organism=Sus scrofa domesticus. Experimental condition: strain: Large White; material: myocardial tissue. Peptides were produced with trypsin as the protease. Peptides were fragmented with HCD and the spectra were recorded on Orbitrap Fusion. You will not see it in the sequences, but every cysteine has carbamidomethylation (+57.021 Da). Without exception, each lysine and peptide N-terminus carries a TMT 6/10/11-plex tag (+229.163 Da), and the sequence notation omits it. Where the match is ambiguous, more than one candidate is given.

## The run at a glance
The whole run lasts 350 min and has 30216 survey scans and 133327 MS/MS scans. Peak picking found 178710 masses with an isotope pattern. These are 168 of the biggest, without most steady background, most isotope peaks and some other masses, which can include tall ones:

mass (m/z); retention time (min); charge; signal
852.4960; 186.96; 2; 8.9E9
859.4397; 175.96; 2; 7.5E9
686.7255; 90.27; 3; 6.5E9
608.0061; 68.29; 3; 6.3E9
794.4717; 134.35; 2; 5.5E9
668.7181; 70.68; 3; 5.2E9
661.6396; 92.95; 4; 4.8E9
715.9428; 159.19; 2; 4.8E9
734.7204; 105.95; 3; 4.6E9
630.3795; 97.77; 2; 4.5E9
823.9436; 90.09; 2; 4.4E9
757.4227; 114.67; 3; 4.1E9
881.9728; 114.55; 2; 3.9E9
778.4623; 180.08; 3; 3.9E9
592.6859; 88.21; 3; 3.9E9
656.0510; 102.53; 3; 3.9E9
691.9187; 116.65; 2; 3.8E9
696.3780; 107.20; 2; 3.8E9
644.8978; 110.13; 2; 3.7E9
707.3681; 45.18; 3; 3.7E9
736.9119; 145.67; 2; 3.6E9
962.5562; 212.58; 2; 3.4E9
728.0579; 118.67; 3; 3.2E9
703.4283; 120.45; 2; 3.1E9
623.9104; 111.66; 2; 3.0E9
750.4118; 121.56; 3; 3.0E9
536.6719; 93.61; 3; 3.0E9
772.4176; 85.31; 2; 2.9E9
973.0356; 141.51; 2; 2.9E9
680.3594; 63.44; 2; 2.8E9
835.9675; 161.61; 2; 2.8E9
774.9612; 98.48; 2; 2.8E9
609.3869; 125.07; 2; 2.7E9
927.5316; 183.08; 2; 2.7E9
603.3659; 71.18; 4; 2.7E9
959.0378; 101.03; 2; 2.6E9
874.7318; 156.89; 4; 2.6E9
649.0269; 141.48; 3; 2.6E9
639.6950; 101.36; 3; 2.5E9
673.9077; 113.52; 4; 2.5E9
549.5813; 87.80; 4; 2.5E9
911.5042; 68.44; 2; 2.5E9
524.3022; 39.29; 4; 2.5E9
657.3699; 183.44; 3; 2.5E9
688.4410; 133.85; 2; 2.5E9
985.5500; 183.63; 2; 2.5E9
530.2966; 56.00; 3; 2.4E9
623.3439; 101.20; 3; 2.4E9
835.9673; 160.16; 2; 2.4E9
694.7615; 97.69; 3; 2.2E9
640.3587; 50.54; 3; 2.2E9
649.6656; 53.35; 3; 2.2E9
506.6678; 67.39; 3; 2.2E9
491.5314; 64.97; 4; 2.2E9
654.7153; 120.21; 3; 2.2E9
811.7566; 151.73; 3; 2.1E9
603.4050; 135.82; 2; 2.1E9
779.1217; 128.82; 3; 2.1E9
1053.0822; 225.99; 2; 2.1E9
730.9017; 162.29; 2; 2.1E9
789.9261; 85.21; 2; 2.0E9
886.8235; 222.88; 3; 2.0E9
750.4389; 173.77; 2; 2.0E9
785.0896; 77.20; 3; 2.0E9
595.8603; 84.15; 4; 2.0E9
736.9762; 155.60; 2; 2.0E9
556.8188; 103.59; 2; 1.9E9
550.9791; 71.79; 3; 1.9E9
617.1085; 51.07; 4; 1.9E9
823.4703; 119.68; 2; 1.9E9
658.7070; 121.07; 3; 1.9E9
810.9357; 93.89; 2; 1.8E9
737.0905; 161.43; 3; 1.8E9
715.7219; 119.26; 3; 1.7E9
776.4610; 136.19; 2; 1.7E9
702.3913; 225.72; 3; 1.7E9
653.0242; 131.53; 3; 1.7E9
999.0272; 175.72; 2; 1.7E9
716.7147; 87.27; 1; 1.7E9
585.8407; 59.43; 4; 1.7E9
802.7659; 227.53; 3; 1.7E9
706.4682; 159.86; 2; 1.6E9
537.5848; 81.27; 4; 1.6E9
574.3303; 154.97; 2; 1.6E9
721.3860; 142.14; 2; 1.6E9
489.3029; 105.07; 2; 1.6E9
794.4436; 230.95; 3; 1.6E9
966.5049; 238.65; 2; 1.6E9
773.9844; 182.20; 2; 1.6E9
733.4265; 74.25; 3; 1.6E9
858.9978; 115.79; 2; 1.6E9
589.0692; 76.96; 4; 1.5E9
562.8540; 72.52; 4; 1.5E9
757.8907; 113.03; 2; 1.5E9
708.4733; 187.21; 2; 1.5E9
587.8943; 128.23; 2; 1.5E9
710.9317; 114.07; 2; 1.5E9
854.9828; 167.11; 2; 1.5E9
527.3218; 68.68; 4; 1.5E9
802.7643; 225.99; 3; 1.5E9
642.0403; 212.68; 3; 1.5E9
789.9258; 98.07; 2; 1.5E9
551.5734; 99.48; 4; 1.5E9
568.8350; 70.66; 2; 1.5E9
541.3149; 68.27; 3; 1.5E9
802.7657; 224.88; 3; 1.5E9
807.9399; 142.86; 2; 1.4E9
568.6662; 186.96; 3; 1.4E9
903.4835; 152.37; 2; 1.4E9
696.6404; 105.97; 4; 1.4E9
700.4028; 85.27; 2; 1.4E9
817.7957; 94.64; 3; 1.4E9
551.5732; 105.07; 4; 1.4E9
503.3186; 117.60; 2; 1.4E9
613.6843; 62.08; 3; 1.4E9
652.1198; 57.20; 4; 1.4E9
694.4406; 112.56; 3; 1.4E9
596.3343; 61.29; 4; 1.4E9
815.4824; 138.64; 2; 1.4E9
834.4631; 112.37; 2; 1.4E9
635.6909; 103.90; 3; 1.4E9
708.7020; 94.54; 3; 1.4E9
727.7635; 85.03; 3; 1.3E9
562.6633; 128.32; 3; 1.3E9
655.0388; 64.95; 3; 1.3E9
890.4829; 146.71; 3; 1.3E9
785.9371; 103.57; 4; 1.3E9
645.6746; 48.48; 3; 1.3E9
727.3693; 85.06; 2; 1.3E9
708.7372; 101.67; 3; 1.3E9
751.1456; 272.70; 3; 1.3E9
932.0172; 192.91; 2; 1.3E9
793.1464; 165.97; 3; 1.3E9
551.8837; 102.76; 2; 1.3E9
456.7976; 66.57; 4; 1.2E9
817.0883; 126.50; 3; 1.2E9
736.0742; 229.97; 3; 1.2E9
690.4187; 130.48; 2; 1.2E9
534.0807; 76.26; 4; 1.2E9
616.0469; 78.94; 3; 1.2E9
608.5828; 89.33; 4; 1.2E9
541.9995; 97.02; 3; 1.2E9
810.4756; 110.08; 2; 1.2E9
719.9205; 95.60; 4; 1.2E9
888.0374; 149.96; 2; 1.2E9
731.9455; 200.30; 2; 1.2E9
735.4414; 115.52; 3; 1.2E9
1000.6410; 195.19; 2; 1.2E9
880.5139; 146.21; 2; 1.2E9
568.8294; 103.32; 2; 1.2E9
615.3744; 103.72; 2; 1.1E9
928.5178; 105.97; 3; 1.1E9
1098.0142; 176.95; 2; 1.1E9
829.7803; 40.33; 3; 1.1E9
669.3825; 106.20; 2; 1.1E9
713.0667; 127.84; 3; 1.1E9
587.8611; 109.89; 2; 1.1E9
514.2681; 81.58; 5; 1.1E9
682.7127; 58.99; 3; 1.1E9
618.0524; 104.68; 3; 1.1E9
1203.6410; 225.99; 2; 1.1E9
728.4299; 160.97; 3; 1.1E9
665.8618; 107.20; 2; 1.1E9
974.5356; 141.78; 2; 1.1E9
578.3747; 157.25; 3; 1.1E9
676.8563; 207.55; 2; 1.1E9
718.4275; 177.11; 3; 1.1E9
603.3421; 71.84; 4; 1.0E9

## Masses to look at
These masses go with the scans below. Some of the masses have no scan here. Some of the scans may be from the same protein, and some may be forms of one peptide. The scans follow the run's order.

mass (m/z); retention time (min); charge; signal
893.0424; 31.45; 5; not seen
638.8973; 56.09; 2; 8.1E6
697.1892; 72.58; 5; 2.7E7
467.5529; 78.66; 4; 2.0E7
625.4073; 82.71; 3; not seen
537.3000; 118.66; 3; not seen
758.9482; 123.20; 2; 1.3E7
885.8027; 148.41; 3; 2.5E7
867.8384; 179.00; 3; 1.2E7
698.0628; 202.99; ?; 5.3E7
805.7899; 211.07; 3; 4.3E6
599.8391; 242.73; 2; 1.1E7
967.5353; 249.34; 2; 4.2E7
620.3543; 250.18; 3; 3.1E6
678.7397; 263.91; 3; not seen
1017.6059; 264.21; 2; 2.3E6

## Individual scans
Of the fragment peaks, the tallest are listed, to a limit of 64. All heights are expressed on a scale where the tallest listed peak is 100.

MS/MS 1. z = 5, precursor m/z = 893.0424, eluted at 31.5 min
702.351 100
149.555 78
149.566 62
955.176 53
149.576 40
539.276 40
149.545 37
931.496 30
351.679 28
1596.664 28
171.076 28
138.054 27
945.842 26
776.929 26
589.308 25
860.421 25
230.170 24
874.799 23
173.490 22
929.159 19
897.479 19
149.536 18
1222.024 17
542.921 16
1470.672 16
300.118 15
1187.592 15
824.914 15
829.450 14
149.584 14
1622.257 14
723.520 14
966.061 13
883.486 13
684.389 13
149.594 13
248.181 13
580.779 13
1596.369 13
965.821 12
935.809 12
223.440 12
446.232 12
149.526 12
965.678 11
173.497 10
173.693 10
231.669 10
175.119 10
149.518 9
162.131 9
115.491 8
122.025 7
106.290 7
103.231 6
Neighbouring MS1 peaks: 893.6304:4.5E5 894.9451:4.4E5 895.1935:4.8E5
Rank 1: no confident match

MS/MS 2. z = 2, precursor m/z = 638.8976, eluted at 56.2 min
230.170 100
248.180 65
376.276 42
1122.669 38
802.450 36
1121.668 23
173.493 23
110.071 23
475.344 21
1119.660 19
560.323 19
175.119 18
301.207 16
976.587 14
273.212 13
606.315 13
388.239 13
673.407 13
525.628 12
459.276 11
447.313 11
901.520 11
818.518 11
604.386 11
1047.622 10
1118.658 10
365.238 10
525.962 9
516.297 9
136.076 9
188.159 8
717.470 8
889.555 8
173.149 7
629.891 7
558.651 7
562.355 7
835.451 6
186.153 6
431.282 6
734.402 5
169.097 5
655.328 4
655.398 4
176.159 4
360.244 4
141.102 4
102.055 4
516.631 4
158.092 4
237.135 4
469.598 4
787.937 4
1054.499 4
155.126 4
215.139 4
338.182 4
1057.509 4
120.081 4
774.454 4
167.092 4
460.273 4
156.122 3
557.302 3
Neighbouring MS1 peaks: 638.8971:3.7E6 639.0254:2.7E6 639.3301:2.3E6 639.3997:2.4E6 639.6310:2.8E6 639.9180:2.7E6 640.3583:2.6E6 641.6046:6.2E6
Rank 1: ASATLEVK [0.99]
Source protein: Microtubule associated protein 1B (MAP1B, A0A287BL20)
Peak identities:
cleaved tag	230.170
y1	376.276
b6	802.450
y2	475.344
b4	560.323
b1	301.207
y7	976.587
a1	273.212
b2	388.239
b5	673.407
b3	459.276
b7	901.520
y5	818.518
y3	604.386
y4	717.470
y6	889.555
precursor-H2O²⁺	629.891
a3	431.282
b5-H2O	655.398
a2	360.244
imm. E	102.055
a6	774.454

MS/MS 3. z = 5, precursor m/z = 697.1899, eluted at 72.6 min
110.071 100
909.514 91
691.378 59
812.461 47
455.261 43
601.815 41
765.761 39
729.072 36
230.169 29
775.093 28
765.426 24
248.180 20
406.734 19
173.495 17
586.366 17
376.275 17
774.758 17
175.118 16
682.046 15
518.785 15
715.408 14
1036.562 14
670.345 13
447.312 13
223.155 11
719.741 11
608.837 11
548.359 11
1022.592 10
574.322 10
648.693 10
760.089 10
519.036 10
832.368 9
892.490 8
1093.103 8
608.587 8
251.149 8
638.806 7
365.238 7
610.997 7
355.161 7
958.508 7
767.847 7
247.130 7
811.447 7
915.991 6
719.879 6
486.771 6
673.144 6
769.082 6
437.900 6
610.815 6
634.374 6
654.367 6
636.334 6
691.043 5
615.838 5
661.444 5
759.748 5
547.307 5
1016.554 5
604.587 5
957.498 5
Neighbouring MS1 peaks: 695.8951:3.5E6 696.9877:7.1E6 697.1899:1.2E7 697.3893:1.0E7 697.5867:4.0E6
Rank 1: no peptide assigned

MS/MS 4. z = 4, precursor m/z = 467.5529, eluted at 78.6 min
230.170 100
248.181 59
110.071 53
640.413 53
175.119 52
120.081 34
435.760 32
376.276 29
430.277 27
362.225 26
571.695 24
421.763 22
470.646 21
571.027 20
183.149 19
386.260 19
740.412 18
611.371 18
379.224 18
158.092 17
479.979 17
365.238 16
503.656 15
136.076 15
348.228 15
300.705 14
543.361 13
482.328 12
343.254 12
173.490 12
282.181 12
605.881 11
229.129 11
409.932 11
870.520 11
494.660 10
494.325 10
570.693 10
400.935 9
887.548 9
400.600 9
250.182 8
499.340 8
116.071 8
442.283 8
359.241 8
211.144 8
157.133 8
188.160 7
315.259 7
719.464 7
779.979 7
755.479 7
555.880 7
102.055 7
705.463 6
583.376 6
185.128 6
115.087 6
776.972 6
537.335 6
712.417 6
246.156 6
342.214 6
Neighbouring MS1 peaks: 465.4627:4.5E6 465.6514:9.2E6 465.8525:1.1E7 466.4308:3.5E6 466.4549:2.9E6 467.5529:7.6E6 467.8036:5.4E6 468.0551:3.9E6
Rank 1: LREELKPIALAR [0.99]
Source protein: Dihydrolipoamide acetyltransferase component of pyruvate dehydrogenase complex (DBT, A0A5G2QFH7)
Peak identities:
cleaved tag	230.170
y6	640.413
y1	175.119
y4	430.277
b4-NH3	740.412
b3-NH3	611.371
b4²⁺	379.224
y1-NH3	158.092
b8³⁺	479.979
b9³⁺	503.656
y5	543.361
b2-NH3	482.328
b1	343.254
internal PIA	282.181
b6-NH3²⁺	605.881
y2-NH3	229.129
b6³⁺	409.932
b5	870.520
b2²⁺	250.182
y7²⁺	499.340
b7³⁺	442.283
y3	359.241
a1	315.259
b8²⁺	719.464
y8²⁺	555.880
imm. E	102.055
y2	246.156
y3-NH3	342.214

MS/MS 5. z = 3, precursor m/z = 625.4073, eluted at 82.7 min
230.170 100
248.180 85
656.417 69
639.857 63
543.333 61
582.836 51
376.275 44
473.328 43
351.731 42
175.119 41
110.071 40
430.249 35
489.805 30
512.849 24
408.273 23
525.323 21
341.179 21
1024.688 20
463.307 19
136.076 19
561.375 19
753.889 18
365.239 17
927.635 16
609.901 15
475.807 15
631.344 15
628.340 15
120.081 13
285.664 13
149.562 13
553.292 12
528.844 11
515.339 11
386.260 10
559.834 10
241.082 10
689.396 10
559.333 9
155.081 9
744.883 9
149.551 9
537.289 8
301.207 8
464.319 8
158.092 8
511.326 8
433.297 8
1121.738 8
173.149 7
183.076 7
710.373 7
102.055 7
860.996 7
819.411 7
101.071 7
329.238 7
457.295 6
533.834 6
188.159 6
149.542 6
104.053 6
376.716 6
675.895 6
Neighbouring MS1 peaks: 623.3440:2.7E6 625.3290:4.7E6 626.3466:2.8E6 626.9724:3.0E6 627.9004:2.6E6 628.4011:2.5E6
Rank 1: AEIIPPPPKPK [0.99]
Source protein: Dihydrolipoamide acetyltransferase component of pyruvate dehydrogenase complex (DBT, A0A5G2QFH7)
Peak identities:
cleaved tag	230.170
b4	656.417
b3	543.333
y1	376.275
y2	473.328
b2	430.249
y5²⁺	512.849
b3-H2O	525.323
y5	1024.688
y6²⁺	561.375
y4	927.635
y7²⁺	609.901
a3	515.339
b1	301.207
y4²⁺	464.319
y6	1121.738
imm. E	102.055

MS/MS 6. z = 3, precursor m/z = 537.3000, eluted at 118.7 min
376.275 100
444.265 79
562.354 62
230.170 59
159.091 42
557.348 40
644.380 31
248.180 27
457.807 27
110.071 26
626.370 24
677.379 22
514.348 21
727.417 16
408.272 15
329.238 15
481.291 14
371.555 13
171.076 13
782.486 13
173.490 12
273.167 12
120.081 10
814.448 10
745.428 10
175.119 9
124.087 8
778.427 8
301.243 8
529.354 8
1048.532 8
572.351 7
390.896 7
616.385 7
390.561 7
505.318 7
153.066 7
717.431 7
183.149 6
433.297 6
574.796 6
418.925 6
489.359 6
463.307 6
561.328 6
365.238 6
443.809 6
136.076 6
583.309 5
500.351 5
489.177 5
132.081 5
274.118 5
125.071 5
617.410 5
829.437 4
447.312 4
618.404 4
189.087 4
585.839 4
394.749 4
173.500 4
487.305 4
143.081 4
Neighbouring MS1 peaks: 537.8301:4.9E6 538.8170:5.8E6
Rank 1: VDLSTSTDWK [0.99]
Source protein: Mono-ADP ribosylhydrolase 1 (MACROD1, A0A8D1EX93)
Peak identities:
y1	376.275
b2	444.265
y2	562.354
cleaved tag	230.170
imm. W	159.091
b3	557.348
b4	644.380
b4-H2O	626.370
y3	677.379
b5-H2O	727.417
b1	329.238
internal ST-H2O	171.076
y2-NH3²⁺	273.167
b6-H2O	814.448
b5	745.428
y4	778.427
a1	301.243
a3	529.354
b8	1048.532
a4	616.385
a5	717.431
internal ST	189.087

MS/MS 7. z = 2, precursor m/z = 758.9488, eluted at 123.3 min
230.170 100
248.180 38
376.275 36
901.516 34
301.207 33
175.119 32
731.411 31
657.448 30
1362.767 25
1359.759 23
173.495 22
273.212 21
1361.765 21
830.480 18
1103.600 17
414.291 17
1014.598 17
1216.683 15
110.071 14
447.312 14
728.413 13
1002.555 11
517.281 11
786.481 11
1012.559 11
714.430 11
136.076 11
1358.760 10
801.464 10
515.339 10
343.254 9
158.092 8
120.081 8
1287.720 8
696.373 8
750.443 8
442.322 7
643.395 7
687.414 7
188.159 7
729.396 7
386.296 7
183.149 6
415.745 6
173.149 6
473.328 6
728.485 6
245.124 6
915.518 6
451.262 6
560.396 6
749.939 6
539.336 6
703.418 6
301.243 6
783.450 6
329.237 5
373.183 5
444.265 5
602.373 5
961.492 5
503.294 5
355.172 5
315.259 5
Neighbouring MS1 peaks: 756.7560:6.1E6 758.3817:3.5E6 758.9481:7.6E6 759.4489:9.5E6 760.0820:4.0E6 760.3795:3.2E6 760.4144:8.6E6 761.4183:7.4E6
Rank 1: ALTSEVALLQSR [0.99]
Source protein: Dolichyl-diphosphooligosaccharide--protein glycosyltransferase subunit 1 (RPN1, Q9GMB0)
Peak identities:
cleaved tag	230.170
b7	901.516
b1	301.207
y1	175.119
b5	731.411
a1	273.212
b6	830.480
y10	1103.600
b2	414.291
b8	1014.598
y11	1216.683
y9	1002.555
y7	786.481
b3	515.339
y1-NH3	158.092
precursor-H2O²⁺ 13C	750.443
y6	687.414
a2	386.296
y2-NH3	245.124
y8	915.518
precursor-H2O²⁺	749.939
a5	703.418
y3-NH3	373.183
b4	602.373
y4	503.294

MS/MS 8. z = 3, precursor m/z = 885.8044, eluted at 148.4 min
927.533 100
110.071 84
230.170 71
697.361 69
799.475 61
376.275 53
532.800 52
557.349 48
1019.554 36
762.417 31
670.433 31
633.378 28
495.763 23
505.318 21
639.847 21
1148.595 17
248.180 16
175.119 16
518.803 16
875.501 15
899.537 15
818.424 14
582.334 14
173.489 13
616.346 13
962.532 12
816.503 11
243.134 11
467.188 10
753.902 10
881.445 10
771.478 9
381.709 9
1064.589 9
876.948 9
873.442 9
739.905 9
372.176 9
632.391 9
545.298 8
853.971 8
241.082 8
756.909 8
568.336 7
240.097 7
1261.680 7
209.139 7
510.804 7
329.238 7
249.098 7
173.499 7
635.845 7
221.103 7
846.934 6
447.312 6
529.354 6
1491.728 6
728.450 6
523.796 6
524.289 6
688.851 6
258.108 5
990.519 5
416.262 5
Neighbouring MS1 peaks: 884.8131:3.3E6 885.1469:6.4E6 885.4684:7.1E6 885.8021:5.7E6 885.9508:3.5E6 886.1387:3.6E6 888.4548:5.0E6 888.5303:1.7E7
Rank 1: unidentified

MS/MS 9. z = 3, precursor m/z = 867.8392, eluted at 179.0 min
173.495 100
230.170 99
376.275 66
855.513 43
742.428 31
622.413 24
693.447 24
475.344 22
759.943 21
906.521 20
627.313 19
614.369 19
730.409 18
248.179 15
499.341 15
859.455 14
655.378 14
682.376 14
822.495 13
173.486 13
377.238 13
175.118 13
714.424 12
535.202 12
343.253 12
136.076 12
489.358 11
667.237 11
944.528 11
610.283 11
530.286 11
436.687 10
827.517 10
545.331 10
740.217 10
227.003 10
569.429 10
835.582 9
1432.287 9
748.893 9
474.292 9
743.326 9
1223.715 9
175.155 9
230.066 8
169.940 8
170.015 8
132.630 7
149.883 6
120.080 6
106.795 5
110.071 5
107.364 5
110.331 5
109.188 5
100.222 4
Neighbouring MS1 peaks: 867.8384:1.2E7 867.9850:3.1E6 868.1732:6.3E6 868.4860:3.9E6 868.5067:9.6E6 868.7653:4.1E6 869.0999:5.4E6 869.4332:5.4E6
Rank 1: no peptide assigned
Seems to contain ions of: LMAGQEDSNGCINYEAFVK (3+, m/z 868.77): y1 376.275, b2 474.292, y2 475.344, b3 545.331, y3 622.413, y4 693.447, b5 730.409, y5 822.495, b6 859.455

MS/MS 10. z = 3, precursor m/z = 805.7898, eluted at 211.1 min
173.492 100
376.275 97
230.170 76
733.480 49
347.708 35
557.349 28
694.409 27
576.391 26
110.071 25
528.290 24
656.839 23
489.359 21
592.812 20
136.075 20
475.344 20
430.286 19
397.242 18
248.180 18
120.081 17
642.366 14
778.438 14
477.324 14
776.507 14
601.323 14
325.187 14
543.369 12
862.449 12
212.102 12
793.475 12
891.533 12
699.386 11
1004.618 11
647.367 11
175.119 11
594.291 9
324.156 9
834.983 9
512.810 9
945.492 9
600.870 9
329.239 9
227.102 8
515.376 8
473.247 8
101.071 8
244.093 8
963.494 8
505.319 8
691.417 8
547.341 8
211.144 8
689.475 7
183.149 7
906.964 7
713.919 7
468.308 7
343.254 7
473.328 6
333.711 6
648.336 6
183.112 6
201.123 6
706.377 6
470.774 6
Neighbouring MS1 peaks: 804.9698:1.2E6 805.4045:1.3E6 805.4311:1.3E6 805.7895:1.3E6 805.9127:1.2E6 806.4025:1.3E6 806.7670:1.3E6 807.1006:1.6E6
Rank 1: LVDHVFDEQVIDSLTVK [0.99]
Source protein: Dolichyl-diphosphooligosaccharide--protein glycosyltransferase subunit 1 (RPN1, Q9GMB0)
Peak identities:
y1	376.275
cleaved tag	230.170
b4²⁺	347.708
b3	557.349
b4	694.409
y3	576.391
imm. H	110.071
b7²⁺	528.290
b9²⁺	656.839
b8²⁺	592.812
y2	475.344
b5²⁺	397.242
imm. F	120.081
y5	776.507
b5	793.475
y6	891.533
y7	1004.618
imm. Q	101.071
y4	689.475
b1	343.254
internal SL-H2O	183.112
internal SL	201.123
b10²⁺	706.377
b6²⁺	470.774

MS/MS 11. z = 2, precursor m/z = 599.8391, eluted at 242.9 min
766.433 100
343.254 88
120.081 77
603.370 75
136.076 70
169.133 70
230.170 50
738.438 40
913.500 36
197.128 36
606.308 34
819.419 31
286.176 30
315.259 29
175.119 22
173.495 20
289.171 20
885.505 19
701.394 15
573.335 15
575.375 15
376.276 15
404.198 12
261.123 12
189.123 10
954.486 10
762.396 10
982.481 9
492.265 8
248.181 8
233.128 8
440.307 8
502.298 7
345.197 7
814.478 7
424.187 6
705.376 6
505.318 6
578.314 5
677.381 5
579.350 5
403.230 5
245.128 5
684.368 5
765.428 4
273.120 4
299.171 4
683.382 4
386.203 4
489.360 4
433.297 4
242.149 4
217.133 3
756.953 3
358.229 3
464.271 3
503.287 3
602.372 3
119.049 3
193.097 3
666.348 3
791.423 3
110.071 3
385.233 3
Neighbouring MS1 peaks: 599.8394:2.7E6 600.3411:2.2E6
Rank 1: LPYYFPVA [0.98]
Source protein: a variant or close relative of Mono-ADP ribosylhydrolase 1 (MACROD1, A0A8D1EX93)
Peak identities:
b4	766.433
b1	343.254
imm. F	120.081
b3	603.370
imm. Y	136.076
internal PV-CO	169.133
cleaved tag	230.170
a4	738.438
b5	913.500
internal PV	197.128
y3	286.176
a1	315.259
a5	885.505
a3	575.375
internal PY	261.123
y2	189.123
internal PY-CO	233.128
b2	440.307
internal PYY	424.187
internal FP	245.128
internal FP-CO	217.133
Apparently also in the isolation window: DFNVGGYIQAVLDR (3+, m/z 599.32): y1 175.119, y3 403.230, b2 492.265, y4 502.298, y5 573.335, b3 606.308, y6 701.394, b4 705.376, b5 762.396, y7 814.478, b6 819.419, b7 982.481

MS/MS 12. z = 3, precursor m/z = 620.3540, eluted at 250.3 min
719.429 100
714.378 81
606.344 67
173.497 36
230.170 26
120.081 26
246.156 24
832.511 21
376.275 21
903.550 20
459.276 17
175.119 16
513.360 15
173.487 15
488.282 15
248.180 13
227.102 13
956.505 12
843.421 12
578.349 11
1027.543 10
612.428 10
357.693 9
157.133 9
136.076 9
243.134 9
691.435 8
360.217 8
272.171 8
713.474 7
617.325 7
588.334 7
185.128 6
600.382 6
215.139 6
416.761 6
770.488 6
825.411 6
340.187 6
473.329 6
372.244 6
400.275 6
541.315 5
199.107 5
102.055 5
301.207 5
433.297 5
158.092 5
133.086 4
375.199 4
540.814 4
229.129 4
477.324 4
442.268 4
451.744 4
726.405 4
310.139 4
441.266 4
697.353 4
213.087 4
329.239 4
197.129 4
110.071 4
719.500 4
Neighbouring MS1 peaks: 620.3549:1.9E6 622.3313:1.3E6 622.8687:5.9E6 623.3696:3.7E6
Rank 1: AASFLLALEPELEAR [0.99]
Source protein: Dolichyl-diphosphooligosaccharide--protein glycosyltransferase subunit 1 (RPN1, Q9GMB0)
Peak identities:
b5	719.429
y6	714.378
b4	606.344
cleaved tag	230.170
imm. F	120.081
y2	246.156
b6	832.511
b7	903.550
b3	459.276
y1	175.119
y4	488.282
internal EP	227.102
y8	956.505
y7	843.421
a4	578.349
y9	1027.543
y6²⁺	357.693
internal LA-CO	157.133
internal LE	243.134
a5	691.435
y5	617.325
b4-H2O	588.334
internal LA	185.128
internal LE-CO	215.139
y7-H2O	825.411
internal LEP	340.187
b2	372.244
internal EP-CO	199.107
imm. E	102.055
b1	301.207
y1-NH3	158.092
y3	375.199
y2-NH3	229.129
b3-H2O	441.266
y6-NH3	697.353

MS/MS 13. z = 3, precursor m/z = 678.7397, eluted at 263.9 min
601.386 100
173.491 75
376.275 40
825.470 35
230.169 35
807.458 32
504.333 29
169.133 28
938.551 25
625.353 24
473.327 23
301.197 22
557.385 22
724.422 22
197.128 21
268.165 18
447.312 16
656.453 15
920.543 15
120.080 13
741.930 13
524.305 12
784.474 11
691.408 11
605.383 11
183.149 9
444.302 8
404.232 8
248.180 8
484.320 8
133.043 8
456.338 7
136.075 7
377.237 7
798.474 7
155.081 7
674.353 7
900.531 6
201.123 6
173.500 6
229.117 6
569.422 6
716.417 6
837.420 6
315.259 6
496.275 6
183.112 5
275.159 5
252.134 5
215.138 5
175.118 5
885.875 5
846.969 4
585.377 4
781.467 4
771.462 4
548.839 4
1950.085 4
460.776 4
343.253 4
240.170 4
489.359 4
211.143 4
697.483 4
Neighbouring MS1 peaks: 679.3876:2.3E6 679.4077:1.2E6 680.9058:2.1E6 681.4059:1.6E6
Rank 1: FFTVTLPVALDPGAK [0.99]
Source protein: Dolichyl-diphosphooligosaccharide--protein glycosyltransferase subunit 1 (RPN1, Q9GMB0)
Peak identities:
y4	601.386
y1	376.275
b5	825.470
cleaved tag	230.169
b5-H2O	807.458
y3	504.333
internal PV-CO	169.133
b6	938.551
b3	625.353
y4²⁺	301.197
b4	724.422
internal PV	197.128
internal PVA	268.165
y2	447.312
b6-H2O	920.543
imm. F	120.080
b2	524.305
internal LP-CO	183.149
b1	377.237
internal PG	155.081
y7	900.531
internal TV	201.123
internal LD	229.117
y5	716.417
internal PVALD	496.275
internal TV-H2O	183.112
internal TL	215.138
internal LP	211.143

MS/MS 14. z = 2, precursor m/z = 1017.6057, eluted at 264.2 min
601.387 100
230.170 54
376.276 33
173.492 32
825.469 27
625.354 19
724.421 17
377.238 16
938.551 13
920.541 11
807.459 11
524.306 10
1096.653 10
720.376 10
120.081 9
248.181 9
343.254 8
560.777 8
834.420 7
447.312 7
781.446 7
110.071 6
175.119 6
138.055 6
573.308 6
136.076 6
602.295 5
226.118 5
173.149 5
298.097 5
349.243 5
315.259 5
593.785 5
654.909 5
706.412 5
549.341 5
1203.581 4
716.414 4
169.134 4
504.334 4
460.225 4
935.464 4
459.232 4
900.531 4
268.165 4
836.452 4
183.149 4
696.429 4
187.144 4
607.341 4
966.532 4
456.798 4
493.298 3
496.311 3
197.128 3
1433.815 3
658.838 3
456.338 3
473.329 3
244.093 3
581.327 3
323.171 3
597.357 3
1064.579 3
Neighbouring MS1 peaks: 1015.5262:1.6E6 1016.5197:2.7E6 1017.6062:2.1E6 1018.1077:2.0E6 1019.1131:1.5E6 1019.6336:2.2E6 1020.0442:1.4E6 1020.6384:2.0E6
The same neutral mass as scan 13, at another charge and at about the same time. Shared peaks include scan 13's b5, b6, y1, y2, y3, y4, y5 and y7.
Rank 1: FFTVTLPVALDPGAK [0.99]
Source protein: Dolichyl-diphosphooligosaccharide--protein glycosyltransferase subunit 1 (RPN1, Q9GMB0)
Peak identities:
y4	601.387
cleaved tag	230.170
y1	376.276
b5	825.469
b3	625.354
b4	724.421
b1	377.238
b6	938.551
b6-H2O	920.541
b5-H2O	807.459
b2	524.306
y9	1096.653
imm. F	120.081
y2	447.312
internal PGA	226.118
a1	349.243
b4-H2O	706.412
y5	716.414
internal PV-CO	169.134
y3	504.334
y7	900.531
internal PVA	268.165
y12-H2O²⁺	696.429
b3-H2O	607.341
a2	496.311
internal PV	197.128
b11	1433.815
a3	597.357

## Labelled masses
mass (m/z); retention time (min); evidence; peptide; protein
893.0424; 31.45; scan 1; unassigned; -
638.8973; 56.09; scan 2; ASATLEVK; MAP1B
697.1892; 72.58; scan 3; unassigned; -
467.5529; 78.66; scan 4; LREELKPIALAR; DBT
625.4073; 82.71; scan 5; AEIIPPPPKPK; DBT
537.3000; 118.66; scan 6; VDLSTSTDWK; MACROD1
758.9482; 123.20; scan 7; ALTSEVALLQSR; RPN1
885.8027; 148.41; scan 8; unassigned; -
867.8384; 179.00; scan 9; unassigned; -
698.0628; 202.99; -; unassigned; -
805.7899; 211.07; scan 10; LVDHVFDEQVIDSLTVK; RPN1
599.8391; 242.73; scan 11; LPYYFPVA; a variant or close relative of MACROD1
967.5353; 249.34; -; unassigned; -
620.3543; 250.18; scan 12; AASFLLALEPELEAR; RPN1
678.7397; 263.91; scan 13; FFTVTLPVALDPGAK; RPN1
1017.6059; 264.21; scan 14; FFTVTLPVALDPGAK; RPN1

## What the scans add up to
- Scans 4 and 5: 2 peptides of Dihydrolipoamide acetyltransferase component of pyruvate dehydrogenase complex (DBT, A0A5G2QFH7). These scans cover residues 470-480 and 537-548 of its 729 residues.
- Scans 6 and 11: 2 peptides of Mono-ADP ribosylhydrolase 1 (MACROD1, A0A8D1EX93) or of its close relatives.
- Scans 7, 10, 12, 13 and 14: 4 peptides of Dolichyl-diphosphooligosaccharide--protein glycosyltransferase subunit 1 (RPN1, Q9GMB0). These scans cover residues 67-81, 113-127, 356-372 and 526-537 of its 608 residues.